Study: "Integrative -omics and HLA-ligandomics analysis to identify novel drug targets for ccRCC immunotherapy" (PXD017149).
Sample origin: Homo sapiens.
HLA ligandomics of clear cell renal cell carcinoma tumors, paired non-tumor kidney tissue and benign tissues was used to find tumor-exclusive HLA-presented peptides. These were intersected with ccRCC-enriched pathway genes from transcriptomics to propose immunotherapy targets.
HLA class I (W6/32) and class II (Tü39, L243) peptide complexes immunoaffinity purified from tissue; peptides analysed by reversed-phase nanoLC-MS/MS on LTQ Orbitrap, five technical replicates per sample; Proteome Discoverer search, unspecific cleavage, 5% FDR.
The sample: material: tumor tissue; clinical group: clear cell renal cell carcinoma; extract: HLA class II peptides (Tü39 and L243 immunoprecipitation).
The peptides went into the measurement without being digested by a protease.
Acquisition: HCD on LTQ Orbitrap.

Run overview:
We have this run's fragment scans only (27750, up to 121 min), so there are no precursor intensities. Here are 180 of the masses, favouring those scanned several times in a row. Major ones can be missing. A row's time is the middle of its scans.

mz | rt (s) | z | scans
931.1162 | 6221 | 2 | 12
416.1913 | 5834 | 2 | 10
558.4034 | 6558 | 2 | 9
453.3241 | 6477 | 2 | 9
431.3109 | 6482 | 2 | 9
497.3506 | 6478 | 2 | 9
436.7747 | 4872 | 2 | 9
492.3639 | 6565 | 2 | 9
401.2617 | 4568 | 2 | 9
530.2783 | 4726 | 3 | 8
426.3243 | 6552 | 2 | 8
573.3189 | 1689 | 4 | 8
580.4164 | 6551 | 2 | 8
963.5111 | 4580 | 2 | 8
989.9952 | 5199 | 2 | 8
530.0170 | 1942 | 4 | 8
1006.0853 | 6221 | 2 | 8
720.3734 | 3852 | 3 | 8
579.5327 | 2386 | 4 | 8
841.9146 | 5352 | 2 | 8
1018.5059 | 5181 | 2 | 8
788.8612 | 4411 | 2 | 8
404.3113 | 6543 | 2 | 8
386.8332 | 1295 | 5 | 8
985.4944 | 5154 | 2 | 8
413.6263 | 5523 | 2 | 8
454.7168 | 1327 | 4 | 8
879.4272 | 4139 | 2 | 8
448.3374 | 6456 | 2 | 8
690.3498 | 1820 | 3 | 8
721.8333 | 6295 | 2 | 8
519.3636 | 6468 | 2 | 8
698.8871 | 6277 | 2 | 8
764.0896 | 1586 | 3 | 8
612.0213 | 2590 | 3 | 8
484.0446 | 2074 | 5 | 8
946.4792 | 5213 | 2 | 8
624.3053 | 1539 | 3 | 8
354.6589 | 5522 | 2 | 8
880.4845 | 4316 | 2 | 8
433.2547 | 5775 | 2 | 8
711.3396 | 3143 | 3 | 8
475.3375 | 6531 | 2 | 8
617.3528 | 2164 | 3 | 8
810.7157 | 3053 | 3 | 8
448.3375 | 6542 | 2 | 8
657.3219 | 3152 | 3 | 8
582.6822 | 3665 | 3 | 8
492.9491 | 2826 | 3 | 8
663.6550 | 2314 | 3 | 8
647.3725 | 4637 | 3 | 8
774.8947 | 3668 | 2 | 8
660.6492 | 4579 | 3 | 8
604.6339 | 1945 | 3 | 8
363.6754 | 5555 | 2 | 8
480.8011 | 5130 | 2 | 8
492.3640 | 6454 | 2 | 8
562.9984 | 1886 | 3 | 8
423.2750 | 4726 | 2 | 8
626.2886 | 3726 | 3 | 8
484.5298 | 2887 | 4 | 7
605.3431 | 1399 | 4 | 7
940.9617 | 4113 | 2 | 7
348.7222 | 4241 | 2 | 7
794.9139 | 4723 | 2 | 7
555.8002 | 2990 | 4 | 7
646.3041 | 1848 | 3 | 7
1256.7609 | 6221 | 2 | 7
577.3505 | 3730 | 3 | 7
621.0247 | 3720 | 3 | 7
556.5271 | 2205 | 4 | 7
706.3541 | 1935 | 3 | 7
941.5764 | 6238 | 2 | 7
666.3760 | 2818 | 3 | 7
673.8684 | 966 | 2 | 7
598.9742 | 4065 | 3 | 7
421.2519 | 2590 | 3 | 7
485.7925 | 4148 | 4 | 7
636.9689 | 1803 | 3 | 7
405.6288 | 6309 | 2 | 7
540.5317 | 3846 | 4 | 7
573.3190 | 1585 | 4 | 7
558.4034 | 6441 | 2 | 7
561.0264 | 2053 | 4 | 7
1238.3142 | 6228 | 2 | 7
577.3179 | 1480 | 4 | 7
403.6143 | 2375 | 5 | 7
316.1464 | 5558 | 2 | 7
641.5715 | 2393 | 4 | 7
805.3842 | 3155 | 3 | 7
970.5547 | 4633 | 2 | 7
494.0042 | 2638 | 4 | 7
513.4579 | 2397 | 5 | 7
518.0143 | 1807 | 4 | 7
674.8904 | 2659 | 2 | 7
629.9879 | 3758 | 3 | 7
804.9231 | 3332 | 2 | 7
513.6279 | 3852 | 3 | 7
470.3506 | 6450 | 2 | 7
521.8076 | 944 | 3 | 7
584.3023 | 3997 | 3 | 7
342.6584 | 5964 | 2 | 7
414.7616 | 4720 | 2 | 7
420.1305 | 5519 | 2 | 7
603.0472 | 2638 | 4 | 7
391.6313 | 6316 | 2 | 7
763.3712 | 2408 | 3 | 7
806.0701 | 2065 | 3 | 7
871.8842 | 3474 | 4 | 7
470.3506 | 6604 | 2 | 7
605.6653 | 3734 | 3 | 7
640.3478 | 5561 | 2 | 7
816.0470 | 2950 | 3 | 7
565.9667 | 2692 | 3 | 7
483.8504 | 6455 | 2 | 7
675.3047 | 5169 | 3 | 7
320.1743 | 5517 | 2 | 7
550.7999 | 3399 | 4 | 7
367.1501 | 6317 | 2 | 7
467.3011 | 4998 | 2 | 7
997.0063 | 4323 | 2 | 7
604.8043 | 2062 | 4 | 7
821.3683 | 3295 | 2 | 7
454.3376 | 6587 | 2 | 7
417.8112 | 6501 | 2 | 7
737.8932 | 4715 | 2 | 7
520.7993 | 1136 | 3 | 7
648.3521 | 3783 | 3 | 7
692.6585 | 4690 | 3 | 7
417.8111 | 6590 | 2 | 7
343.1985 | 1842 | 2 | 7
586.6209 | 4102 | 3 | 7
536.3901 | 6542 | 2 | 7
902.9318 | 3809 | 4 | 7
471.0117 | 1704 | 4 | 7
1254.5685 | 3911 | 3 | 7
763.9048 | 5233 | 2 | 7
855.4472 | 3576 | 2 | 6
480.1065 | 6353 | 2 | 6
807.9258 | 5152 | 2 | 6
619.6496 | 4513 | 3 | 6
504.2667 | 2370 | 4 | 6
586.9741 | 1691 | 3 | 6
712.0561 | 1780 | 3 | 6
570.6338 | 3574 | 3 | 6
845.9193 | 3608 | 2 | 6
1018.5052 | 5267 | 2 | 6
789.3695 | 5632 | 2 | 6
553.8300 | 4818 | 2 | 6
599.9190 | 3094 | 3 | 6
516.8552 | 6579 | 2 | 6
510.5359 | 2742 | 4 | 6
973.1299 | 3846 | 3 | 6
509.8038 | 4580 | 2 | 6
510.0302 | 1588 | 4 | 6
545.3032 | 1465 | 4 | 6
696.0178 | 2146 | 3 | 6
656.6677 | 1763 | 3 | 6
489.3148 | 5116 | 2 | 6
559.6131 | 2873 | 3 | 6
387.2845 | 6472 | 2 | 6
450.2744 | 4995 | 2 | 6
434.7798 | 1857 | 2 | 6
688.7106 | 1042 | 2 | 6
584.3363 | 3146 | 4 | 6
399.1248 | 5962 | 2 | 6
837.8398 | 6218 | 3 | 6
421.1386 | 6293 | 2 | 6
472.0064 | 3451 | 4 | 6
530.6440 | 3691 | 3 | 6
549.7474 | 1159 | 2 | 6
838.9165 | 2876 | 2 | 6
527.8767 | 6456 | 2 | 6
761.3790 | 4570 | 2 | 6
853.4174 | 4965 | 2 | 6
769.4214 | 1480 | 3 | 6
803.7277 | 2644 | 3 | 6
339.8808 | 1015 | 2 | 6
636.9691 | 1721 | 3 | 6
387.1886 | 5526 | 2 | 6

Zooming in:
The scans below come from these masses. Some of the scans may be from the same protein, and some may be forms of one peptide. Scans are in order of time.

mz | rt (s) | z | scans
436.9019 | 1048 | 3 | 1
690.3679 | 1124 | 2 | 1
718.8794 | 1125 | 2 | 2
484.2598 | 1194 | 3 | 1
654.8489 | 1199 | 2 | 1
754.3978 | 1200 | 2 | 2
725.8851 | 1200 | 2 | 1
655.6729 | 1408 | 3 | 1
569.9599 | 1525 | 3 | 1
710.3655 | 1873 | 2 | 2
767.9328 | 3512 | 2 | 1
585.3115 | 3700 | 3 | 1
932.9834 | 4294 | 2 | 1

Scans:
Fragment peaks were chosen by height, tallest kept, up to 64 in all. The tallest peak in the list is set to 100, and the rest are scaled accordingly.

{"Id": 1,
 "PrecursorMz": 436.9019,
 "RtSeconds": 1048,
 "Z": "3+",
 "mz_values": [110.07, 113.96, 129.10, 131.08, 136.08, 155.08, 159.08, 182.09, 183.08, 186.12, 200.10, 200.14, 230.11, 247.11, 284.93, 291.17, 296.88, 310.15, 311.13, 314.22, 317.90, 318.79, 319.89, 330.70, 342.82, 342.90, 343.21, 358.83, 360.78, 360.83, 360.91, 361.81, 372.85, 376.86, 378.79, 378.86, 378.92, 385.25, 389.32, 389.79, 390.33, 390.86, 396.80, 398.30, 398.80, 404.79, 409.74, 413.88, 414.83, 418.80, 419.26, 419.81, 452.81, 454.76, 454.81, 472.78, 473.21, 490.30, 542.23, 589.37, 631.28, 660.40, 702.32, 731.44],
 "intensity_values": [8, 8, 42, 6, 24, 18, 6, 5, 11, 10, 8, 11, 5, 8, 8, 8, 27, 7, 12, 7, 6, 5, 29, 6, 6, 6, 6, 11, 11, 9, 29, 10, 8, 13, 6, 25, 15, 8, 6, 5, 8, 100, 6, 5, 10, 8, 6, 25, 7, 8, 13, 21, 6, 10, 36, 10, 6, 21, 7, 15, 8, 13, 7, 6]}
Peptide: QAQYSAAVAKGKS
Estimated probability: 0.99
Protein: Inter-alpha-trypsin inhibitor heavy chain H4 (ITIH4, Q14624)
Fragment annotation: 291.17 y3; 419.26 y4; 490.30 y5; 589.37 y6; 660.40 y7; 330.70 y7(2+); 731.44 y8; 409.74 y9(2+); 200.10 b2; 182.09 b2-H2O; 183.08 b2-NH3; 310.15 b3-H2O; 311.13 b3-NH3; 473.21 b4-H2O; 631.28 b6-H2O; 702.32 b7-H2O; 230.11 int(SAA); 314.22 int(KGK); 385.25 int(AKGK); 136.08 imm(Y)

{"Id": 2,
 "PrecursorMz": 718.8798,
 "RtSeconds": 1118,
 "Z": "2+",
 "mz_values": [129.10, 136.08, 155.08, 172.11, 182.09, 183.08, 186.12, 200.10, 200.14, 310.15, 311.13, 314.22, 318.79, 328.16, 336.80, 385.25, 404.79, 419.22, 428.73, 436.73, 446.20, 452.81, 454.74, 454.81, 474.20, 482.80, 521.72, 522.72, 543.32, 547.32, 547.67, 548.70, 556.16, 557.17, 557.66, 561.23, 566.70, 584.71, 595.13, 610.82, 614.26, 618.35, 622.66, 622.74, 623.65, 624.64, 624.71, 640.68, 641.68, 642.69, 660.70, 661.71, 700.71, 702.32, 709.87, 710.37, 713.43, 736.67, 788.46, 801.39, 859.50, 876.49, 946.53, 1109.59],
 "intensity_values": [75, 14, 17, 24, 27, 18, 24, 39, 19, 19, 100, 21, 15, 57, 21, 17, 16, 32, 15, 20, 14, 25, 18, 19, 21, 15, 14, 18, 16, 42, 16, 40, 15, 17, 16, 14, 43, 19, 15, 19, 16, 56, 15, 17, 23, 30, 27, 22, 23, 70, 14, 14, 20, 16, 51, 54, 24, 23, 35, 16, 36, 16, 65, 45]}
Against scan 1, the neutral mass is about 128.06 Da heavier. Shared peaks include that scan's b2. Shifted by that mass: scan 1's y3 to 419.22 (y5 here), y4 to 547.32 (y6 here), y5 to 618.35 (y7 here), y7 to 788.46 (y9 here), y8 to 859.50 (y10 here).
Peptide: QAQYSAAVAKGKSAG
Estimated probability: 0.99
Protein: Inter-alpha-trypsin inhibitor heavy chain H4 (ITIH4, Q14624)
Fragment annotation: 419.22 y5; 547.32 y6; 618.35 y7; 788.46 y9; 859.50 y10; 946.53 y11; 1109.59 y12; 200.10 b2; 328.16 b3; 610.82 y13-NH3(2+); 182.09 b2-H2O; 183.08 b2-NH3; 310.15 b3-H2O; 311.13 b3-NH3; 474.20 b4-NH3; 561.23 b5-NH3; 702.32 b7-H2O; 801.39 b8-H2O; 172.11 a2; 709.87 precursor-H2O(2+); 710.37 precursor-NH3(2+); 186.12 int(KG); 200.14 int(AK); 314.22 int(KGK); 385.25 int(AKGK); 136.08 imm(Y)

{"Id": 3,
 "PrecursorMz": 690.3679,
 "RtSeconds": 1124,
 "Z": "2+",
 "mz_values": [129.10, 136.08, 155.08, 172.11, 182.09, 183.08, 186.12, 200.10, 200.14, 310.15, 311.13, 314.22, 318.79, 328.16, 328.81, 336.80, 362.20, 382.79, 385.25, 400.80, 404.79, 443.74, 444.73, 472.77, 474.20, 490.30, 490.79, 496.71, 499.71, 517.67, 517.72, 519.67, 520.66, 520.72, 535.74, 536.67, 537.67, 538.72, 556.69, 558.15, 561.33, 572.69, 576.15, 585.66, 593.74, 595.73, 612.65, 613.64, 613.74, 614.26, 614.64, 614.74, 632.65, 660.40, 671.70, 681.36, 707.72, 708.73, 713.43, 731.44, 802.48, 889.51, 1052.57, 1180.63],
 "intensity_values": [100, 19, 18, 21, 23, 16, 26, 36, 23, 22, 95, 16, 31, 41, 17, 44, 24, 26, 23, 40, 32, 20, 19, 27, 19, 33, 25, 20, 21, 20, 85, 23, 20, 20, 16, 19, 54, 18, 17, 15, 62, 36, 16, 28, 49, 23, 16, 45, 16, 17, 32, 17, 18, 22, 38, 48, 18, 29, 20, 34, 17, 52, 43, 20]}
Relative to scan 2, the neutral mass is about 57.02 Da lighter. Recurring here: scan 2's b2 and b3. Shifted by that mass: that scan's y5 to 362.20 (y4 here), y6 to 490.30 (y5 here), y7 to 561.33 (y6 here), y9 to 731.44 (y8 here), y10 to 802.48 (y9 here).
Peptide: QAQYSAAVAKGKSA
Estimated probability: 0.99
Protein: Inter-alpha-trypsin inhibitor heavy chain H4 (ITIH4, Q14624)
Fragment annotation: 362.20 y4; 490.30 y5; 561.33 y6; 660.40 y7; 731.44 y8; 802.48 y9; 889.51 y10; 1052.57 y11; 1180.63 y12; 200.10 b2; 328.16 b3; 713.43 y8-H2O; 182.09 b2-H2O; 183.08 b2-NH3; 310.15 b3-H2O; 311.13 b3-NH3; 474.20 b4-NH3; 172.11 a2; 681.36 precursor-H2O(2+); 314.22 int(KGK); 385.25 int(AKGK); 136.08 imm(Y)

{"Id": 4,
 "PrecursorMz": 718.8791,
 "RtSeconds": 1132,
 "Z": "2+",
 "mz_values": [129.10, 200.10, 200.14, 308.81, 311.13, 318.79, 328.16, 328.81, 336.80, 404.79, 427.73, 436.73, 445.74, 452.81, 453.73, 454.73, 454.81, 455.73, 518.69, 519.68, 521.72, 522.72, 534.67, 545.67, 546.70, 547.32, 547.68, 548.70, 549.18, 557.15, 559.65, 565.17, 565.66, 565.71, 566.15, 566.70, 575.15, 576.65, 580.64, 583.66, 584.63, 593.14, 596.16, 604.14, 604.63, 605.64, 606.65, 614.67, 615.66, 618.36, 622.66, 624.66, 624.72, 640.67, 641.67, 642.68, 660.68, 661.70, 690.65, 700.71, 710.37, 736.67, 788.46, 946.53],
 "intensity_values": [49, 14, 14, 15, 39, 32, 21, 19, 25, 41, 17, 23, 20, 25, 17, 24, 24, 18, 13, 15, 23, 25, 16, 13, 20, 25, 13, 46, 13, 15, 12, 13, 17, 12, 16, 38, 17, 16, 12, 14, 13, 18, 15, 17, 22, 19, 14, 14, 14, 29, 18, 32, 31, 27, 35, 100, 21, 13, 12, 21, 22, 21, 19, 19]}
The same precursor as scan 2 and at about the same time. Recurring here: scan 2's b2, b3, y6, y7, y9 and y11.
Peptide: QAQYSAAVAKGKSAG
Estimated probability: 0.90
Protein: Inter-alpha-trypsin inhibitor heavy chain H4 (ITIH4, Q14624)
Fragment annotation: 547.32 y6; 618.36 y7; 788.46 y9; 946.53 y11; 200.10 b2; 328.16 b3; 311.13 b3-NH3

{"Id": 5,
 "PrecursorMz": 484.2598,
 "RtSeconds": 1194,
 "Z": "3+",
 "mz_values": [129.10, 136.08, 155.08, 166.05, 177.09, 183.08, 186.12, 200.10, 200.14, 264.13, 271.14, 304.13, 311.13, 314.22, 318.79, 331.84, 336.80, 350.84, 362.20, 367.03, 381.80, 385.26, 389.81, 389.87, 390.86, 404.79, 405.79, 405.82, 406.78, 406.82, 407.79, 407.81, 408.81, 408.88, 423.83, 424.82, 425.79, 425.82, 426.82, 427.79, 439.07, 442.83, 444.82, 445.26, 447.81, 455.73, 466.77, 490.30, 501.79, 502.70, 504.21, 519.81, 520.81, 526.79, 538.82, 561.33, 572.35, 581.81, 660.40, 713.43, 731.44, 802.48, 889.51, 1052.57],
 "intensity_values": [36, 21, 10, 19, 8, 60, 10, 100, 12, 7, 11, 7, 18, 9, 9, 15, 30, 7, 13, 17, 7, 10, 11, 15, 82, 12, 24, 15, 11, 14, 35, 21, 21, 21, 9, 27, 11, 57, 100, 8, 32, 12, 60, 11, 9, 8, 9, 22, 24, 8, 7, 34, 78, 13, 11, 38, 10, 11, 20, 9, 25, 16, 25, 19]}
Compared with scan 3, this peptide measures about 71.04 Da heavier. Shared peaks include scan 3's y4, y5, y6, y7, y8, y9, y10 and y11. Shifted by that mass: that scan's b2 to 271.14 (b3 here).
Peptide: AQAQYSAAVAKGKSA
Estimated probability: 0.99
Protein: Inter-alpha-trypsin inhibitor heavy chain H4 (ITIH4, Q14624)
Fragment annotation: 177.09 y2; 362.20 y4; 490.30 y5; 561.33 y6; 660.40 y7; 731.44 y8; 802.48 y9; 889.51 y10; 445.26 y10(2+); 1052.57 y11; 526.79 y11(2+); 200.10 b2; 271.14 b3; 713.43 y8-H2O; 581.81 y12-H2O(2+); 183.08 b2-NH3; 314.22 int(KGK); 385.26 int(AKGK); 136.08 imm(Y)

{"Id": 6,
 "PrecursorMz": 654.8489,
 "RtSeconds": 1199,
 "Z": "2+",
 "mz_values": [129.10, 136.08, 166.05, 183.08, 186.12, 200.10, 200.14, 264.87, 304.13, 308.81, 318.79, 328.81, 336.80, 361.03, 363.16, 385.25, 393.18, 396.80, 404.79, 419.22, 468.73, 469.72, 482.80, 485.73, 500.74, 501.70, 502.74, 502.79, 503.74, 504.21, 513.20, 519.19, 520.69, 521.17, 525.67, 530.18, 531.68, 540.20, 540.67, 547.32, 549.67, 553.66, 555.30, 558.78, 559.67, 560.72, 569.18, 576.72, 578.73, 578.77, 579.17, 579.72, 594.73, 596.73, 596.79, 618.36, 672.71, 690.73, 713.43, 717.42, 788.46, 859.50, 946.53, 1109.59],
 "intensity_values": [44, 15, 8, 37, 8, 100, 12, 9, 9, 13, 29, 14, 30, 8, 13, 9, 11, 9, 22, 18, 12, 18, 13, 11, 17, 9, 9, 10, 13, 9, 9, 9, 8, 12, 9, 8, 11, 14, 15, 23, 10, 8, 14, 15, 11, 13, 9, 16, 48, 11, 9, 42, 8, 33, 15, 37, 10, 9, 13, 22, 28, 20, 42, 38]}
Against scan 4, the neutral mass is about 128.06 Da lighter. The peaks in common include that scan's y6, y7, y9 and y11. Shifted by that mass: that scan's b3 to 200.10 (b2 here).
Peptide: AQYSAAVAKGKSAG
Estimated probability: 0.99
Protein: Inter-alpha-trypsin inhibitor heavy chain H4 (ITIH4, Q14624)
Fragment annotation: 419.22 y5; 547.32 y6; 618.36 y7; 717.42 y8; 788.46 y9; 859.50 y10; 946.53 y11; 1109.59 y12; 555.30 y12(2+); 200.10 b2; 363.16 b3; 183.08 b2-NH3; 504.21 b5-NH3; 385.25 int(AKGK); 393.18 int(YSAA); 136.08 imm(Y)

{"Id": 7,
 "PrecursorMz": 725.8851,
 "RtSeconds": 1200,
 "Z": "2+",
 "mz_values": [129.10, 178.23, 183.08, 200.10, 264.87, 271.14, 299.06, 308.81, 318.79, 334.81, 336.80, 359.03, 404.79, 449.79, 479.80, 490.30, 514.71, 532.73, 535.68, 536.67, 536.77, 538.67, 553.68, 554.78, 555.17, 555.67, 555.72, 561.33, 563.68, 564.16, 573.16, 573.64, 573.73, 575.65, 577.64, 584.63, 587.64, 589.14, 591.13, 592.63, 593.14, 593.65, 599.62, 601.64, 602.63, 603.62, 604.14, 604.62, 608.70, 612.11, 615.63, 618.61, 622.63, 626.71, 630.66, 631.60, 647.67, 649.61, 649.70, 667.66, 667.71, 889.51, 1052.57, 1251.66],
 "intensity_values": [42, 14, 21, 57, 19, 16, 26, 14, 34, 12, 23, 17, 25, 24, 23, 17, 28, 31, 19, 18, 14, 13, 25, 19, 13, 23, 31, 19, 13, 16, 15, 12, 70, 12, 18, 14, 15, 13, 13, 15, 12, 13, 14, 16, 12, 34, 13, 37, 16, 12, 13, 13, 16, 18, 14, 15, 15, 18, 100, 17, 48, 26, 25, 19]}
Same neutral mass as scan 5, at another charge and at about the same time. Shared peaks include that scan's b2, b3, y5, y6, y10 and y11.
Peptide: AQAQYSAAVAKGKSA
Estimated probability: 0.90
Protein: Inter-alpha-trypsin inhibitor heavy chain H4 (ITIH4, Q14624)
Fragment annotation: 490.30 y5; 561.33 y6; 889.51 y10; 1052.57 y11; 1251.66 y13; 200.10 b2; 271.14 b3; 183.08 b2-NH3; 536.77 b11-NH3(2+)

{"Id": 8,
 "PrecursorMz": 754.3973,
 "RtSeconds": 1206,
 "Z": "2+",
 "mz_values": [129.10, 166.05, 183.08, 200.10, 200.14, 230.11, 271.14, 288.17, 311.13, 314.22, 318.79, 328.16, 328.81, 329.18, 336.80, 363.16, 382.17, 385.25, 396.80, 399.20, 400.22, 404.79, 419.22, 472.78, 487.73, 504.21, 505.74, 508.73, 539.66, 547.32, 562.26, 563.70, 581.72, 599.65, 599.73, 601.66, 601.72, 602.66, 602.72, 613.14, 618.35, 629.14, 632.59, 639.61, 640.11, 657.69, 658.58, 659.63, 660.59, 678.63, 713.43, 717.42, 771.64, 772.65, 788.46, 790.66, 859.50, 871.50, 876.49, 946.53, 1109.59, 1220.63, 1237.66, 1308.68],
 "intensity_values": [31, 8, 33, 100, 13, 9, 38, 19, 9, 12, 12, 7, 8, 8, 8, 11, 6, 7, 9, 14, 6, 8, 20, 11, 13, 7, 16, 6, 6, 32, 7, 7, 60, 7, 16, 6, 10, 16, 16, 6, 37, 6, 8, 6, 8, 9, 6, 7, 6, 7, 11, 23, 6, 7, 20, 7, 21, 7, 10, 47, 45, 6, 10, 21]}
Against scan 5, this peptide measures about 57.02 Da heavier. Recurring here: that scan's b2 and b3. Shifted by that mass: that scan's y4 to 419.22 (y5 here), y5 to 547.32 (y6 here), y6 to 618.35 (y7 here), y7 to 717.42 (y8 here), y8 to 788.46 (y9 here).
Peptide: AQAQYSAAVAKGKSAG
Estimated probability: 0.99
Protein: Inter-alpha-trypsin inhibitor heavy chain H4 (ITIH4, Q14624)
Fragment annotation: 419.22 y5; 547.32 y6; 618.35 y7; 717.42 y8; 788.46 y9; 859.50 y10; 946.53 y11; 1109.59 y12; 1237.66 y13; 1308.68 y14; 200.10 b2; 271.14 b3; 399.20 b4; 562.26 b5; 1220.63 y13-NH3; 183.08 b2-NH3; 382.17 b4-NH3; 200.14 int(AK); 230.11 int(SAA); 314.22 int(KGK); 328.16 int(QAQ); 329.18 int(SAAV); 363.16 int(AQY); 385.25 int(AKGK)

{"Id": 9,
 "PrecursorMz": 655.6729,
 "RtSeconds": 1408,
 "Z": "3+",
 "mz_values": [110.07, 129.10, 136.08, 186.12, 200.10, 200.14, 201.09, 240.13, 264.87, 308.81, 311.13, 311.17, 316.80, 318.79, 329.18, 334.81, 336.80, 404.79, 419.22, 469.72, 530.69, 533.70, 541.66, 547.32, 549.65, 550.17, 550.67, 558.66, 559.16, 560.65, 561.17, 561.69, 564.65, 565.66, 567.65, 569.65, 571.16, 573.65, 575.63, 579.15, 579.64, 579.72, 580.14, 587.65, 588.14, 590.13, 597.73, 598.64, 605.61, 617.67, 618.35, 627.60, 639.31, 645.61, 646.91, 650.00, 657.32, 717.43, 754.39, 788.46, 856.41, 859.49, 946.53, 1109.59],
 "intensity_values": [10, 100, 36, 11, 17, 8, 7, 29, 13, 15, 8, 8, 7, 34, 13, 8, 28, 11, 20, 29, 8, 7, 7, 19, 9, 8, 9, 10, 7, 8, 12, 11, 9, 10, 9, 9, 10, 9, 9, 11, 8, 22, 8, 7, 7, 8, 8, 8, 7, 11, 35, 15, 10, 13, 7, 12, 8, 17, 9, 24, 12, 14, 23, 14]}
Compared with scan 8, the neutral mass is about 457.22 Da heavier. The peaks in common include scan 8's y5, y6, y7, y8, y9, y10, y11 and y12. Moved by the same mass: scan 8's b2 to 657.32 (b6 here), b4 to 856.41 (b8 here).
Peptide: EKAEAQAQYSAAVAKGKSAG
Estimated probability: 0.99
Protein: Inter-alpha-trypsin inhibitor heavy chain H4 (ITIH4, Q14624)
Fragment annotation: 419.22 y5; 547.32 y6; 618.35 y7; 717.43 y8; 788.46 y9; 859.49 y10; 946.53 y11; 1109.59 y12; 754.39 y16(2+); 329.18 b3; 657.32 b6; 856.41 b8; 240.13 b2-H2O; 311.17 b3-H2O; 639.31 b6-H2O; 650.00 precursor-NH3(3+); 136.08 imm(Y)

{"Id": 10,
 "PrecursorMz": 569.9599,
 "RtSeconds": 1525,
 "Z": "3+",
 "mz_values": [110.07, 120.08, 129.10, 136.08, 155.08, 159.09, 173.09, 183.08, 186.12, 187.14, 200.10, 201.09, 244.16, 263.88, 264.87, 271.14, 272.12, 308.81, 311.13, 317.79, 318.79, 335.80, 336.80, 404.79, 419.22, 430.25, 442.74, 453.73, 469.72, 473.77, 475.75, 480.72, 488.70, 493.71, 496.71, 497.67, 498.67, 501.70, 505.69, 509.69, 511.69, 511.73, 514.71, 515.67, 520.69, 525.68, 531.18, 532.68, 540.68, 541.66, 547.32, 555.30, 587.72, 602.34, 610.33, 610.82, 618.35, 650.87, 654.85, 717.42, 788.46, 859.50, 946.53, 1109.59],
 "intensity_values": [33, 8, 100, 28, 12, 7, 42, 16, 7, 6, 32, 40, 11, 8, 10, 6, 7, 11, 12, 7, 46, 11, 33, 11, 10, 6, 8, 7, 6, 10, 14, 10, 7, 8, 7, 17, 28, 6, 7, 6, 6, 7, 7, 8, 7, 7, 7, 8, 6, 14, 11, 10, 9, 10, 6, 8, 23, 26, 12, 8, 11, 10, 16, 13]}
Compared with scan 8, this peptide measures about 200.08 Da heavier. The peaks in common include scan 8's y5, y6, y7, y8, y9, y10, y11 and y12.
Peptide: AEAQAQYSAAVAKGKSAG
Estimated probability: 0.99
Protein: Inter-alpha-trypsin inhibitor heavy chain H4 (ITIH4, Q14624)
Fragment annotation: 419.22 y5; 547.32 y6; 618.35 y7; 717.42 y8; 788.46 y9; 859.50 y10; 430.25 y10(2+); 946.53 y11; 473.77 y11(2+); 1109.59 y12; 555.30 y12(2+); 654.85 y14(2+); 201.09 b2; 272.12 b3; 610.33 y13-H2O(2+); 610.82 y13-NH3(2+); 183.08 b2-H2O; 173.09 a2; 271.14 int(AQA); 136.08 imm(Y)

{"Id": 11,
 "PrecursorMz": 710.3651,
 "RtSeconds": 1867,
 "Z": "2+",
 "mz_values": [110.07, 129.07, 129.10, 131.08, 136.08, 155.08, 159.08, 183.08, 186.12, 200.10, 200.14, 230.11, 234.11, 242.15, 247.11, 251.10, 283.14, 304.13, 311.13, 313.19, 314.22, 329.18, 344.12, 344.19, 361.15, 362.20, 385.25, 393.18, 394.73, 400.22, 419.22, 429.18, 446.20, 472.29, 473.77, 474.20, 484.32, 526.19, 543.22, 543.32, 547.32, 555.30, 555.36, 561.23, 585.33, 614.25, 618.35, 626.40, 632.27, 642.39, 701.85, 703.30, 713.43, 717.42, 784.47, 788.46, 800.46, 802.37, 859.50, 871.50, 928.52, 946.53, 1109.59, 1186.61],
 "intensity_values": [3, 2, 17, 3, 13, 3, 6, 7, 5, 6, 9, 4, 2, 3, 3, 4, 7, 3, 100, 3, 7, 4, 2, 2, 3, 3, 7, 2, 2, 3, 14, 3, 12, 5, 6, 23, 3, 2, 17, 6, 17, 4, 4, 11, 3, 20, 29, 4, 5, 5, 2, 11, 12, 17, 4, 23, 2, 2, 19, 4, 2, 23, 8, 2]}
Against scan 4, this peptide measures about 17.03 Da lighter. Shared peaks include scan 4's y6, y7, y9 and y11. Shifted by that mass: that scan's b2 to 183.08, b3 to 311.13.
Peptide: (-17.03)-QAQYSAAVAKGKSAG
Estimated probability: 0.99
Protein: Inter-alpha-trypsin inhibitor heavy chain H4 (ITIH4, Q14624)
Fragment annotation: 234.11 y3; 362.20 y4; 419.22 y5; 547.32 y6; 618.35 y7; 717.42 y8; 788.46 y9; 394.73 y9(2+); 859.50 y10; 946.53 y11; 473.77 y11(2+); 1109.59 y12; 555.30 y12(2+); 183.08 b2; 311.13 b3; 474.20 b4; 561.23 b5; 632.27 b6; 703.30 b7; 802.37 b8; 1186.61 b12; 129.07 y2-H2O; 344.19 y4-H2O; 928.52 y11-H2O; 543.22 b5-H2O; 614.25 b6-H2O; 155.08 a2; 283.14 a3; 446.20 a4; 701.85 precursor-NH3(2+); 131.08 int(SA-CO); 159.08 int(SA); 186.12 int(KG); 200.10 int(AQ); 200.14 int(AK); 230.11 int(SAA); 242.15 int(AAV); 251.10 int(YS); 313.19 int(AAVA); 314.22 int(KGK); 329.18 int(SAAV); 385.25 int(AKGK); 393.18 int(YSAA); 136.08 imm(Y)

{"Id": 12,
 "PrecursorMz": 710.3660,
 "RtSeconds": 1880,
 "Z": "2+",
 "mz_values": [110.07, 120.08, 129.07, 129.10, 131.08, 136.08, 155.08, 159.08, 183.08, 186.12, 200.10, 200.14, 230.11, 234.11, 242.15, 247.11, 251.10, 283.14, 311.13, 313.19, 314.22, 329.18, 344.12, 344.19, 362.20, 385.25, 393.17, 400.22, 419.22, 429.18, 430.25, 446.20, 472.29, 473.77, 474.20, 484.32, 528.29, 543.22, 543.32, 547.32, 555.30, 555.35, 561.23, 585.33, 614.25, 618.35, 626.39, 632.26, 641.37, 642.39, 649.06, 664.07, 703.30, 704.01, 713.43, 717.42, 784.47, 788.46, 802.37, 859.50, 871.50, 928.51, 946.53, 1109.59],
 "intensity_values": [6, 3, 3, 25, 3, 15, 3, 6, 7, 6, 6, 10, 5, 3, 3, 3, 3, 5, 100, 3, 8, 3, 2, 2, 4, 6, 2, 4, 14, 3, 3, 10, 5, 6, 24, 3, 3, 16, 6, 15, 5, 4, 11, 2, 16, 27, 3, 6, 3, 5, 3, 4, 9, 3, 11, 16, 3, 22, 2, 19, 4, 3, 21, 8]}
Same precursor as scan 11 and at about the same time. The peaks in common include that scan's y7, y8, y9, y10, y11, y11(2+), y12 and y12(2+).
Peptide: (-17.03)-QAQYSAAVAKGKSAG
Estimated probability: 0.99
Protein: Inter-alpha-trypsin inhibitor heavy chain H4 (ITIH4, Q14624)
Fragment annotation: 234.11 y3; 362.20 y4; 419.22 y5; 547.32 y6; 618.35 y7; 717.42 y8; 788.46 y9; 859.50 y10; 430.25 y10(2+); 946.53 y11; 473.77 y11(2+); 1109.59 y12; 555.30 y12(2+); 183.08 b2; 311.13 b3; 474.20 b4; 561.23 b5; 632.26 b6; 703.30 b7; 802.37 b8; 129.07 y2-H2O; 344.19 y4-H2O; 928.51 y11-H2O; 543.22 b5-H2O; 614.25 b6-H2O; 155.08 a2; 283.14 a3; 446.20 a4; 131.08 int(SA-CO); 159.08 int(SA); 186.12 int(KG); 200.10 int(AQ); 200.14 int(AK); 230.11 int(SAA); 242.15 int(AAV); 251.10 int(YS); 313.19 int(AAVA); 314.22 int(KGK); 329.18 int(SAAV); 385.25 int(AKGK); 393.17 int(YSAA); 136.08 imm(Y)

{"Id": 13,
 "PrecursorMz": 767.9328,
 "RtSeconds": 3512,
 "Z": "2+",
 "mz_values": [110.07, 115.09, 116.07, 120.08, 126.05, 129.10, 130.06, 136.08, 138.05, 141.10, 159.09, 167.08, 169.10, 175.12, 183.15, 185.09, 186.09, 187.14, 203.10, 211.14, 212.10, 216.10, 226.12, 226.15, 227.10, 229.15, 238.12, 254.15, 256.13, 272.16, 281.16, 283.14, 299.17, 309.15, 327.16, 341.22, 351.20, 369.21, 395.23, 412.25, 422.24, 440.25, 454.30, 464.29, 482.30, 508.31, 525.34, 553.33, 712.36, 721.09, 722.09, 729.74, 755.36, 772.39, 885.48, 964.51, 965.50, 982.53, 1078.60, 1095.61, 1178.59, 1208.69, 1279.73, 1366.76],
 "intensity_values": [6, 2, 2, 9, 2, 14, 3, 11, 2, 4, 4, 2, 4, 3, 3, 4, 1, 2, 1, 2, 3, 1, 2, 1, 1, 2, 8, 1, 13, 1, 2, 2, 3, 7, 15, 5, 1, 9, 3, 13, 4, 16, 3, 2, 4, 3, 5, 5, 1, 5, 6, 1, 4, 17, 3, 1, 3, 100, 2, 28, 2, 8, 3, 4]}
Peptide: APSAILPLPGQSVER
Estimated probability: 0.99
Protein: Inter-alpha-trypsin inhibitor heavy chain H4 (ITIH4, Q14624)
Fragment annotation: 175.12 y1; 772.39 y7; 885.48 y8; 982.53 y9; 1095.61 y10; 1208.69 y11; 1279.73 y12; 1366.76 y13; 169.10 b2; 256.13 b3; 327.16 b4; 440.25 b5; 553.33 b6; 755.36 y7-NH3; 964.51 y9-H2O; 965.50 y9-NH3; 238.12 b3-H2O; 309.15 b4-H2O; 422.24 b5-H2O; 141.10 a2; 299.17 a4; 412.25 a5; 525.34 a6; 167.08 int(PS-H2O); 183.15 int(LP-CO); 185.09 int(PS); 186.09 int(GQ); 211.14 int(LP); 216.10 int(QS); 254.15 int(SAI-H2O); 272.16 int(SAI); 283.14 int(PGQ); 369.21 int(PSAI); 482.30 int(PSAIL)

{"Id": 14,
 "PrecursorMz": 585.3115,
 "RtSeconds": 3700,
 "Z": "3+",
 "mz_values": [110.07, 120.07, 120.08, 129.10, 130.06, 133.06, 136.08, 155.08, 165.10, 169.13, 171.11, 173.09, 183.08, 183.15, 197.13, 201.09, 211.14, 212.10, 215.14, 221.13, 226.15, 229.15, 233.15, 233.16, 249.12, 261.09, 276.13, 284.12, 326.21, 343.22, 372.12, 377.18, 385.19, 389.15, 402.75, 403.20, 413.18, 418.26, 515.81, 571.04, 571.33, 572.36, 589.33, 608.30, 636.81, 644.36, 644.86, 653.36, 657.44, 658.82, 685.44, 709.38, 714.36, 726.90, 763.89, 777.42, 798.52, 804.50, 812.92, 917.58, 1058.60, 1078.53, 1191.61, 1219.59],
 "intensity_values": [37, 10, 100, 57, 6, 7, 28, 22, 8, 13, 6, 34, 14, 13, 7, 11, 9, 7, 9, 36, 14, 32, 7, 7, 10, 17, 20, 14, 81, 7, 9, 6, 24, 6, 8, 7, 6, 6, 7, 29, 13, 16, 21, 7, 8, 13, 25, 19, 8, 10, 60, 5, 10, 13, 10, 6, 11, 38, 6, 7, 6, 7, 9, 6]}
Peptide: EATFQMELPKKAFIT
Estimated probability: 0.99
Protein: Inter-alpha-trypsin inhibitor heavy chain H4 (ITIH4, Q14624)
Fragment annotation: 120.07 y1; 233.15 y2; 804.50 y7; 402.75 y7(2+); 917.58 y8; 589.33 y10(2+); 653.36 y11(2+); 726.90 y12(2+); 777.42 y13(2+); 201.09 b2; 215.14 y2-H2O; 644.36 y11-H2O(2+); 644.86 y11-NH3(2+); 183.08 b2-H2O; 284.12 b3-H2O; 173.09 a2; 377.18 int(TFQ); 389.15 int(QME); 572.36 int(PKKAF); 685.44 int(PKKAFI); 120.08 imm(F)

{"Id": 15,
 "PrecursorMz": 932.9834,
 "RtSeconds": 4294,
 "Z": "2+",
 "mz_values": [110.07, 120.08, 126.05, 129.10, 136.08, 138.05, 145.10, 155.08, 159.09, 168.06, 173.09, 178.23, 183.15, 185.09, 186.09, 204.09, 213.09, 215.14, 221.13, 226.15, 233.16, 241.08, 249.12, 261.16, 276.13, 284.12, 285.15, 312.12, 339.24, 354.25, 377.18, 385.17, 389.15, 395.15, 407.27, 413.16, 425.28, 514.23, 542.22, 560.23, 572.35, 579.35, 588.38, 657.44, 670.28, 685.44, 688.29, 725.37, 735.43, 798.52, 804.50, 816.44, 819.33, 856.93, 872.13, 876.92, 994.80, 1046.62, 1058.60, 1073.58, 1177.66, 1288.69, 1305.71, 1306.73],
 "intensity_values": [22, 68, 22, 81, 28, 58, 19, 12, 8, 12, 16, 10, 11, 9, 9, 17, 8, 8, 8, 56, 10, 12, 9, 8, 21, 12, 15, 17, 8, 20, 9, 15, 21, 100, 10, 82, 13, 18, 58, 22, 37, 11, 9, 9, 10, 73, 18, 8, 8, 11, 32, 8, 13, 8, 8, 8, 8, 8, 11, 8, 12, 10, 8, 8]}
Peptide: (-17.03)-QEATFQMELPKKAFIT
Estimated probability: 0.99
Protein: Inter-alpha-trypsin inhibitor heavy chain H4 (ITIH4, Q14624)
Fragment annotation: 579.35 y5; 804.50 y7; 1046.62 y9; 1177.66 y10; 1305.71 y11; 241.08 b2; 312.12 b3; 413.16 b4; 560.23 b5; 688.29 b6; 819.33 b7; 215.14 y2-H2O; 1288.69 y11-NH3; 395.15 b4-H2O; 542.22 b5-H2O; 670.28 b6-H2O; 213.09 a2; 284.12 a3; 385.17 a4; 339.24 int(LPK); 354.25 int(PKK); 377.18 int(TFQ); 389.15 int(QME); 425.28 int(PKKA); 572.35 int(PKKAF); 685.44 int(PKKAFI); 120.08 imm(F)

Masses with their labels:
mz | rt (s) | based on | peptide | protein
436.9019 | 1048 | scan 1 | QAQYSAAVAKGKS | ITIH4
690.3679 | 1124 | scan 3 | QAQYSAAVAKGKSA | ITIH4
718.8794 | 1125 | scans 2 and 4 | QAQYSAAVAKGKSAG | ITIH4
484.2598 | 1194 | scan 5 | AQAQYSAAVAKGKSA | ITIH4
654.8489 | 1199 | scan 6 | AQYSAAVAKGKSAG | ITIH4
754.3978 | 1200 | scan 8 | AQAQYSAAVAKGKSAG | ITIH4
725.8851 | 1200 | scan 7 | AQAQYSAAVAKGKSA | ITIH4
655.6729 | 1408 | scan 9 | EKAEAQAQYSAAVAKGKSAG | ITIH4
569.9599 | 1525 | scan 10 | AEAQAQYSAAVAKGKSAG | ITIH4
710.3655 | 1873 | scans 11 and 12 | (-17.03)-QAQYSAAVAKGKSAG | ITIH4
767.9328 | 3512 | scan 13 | APSAILPLPGQSVER | ITIH4
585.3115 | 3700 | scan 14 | EATFQMELPKKAFIT | ITIH4
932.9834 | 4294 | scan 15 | (-17.03)-QEATFQMELPKKAFIT | ITIH4

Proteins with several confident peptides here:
- Scans 1, 2, 3, 4, 5, 6, 7, 8, 9, 10, 11, 12, 13, 14 and 15: 11 peptides of Inter-alpha-trypsin inhibitor heavy chain H4 (ITIH4, Q14624). These scans cover residues 65-80, 97-116 and 731-745 of its 930 residues.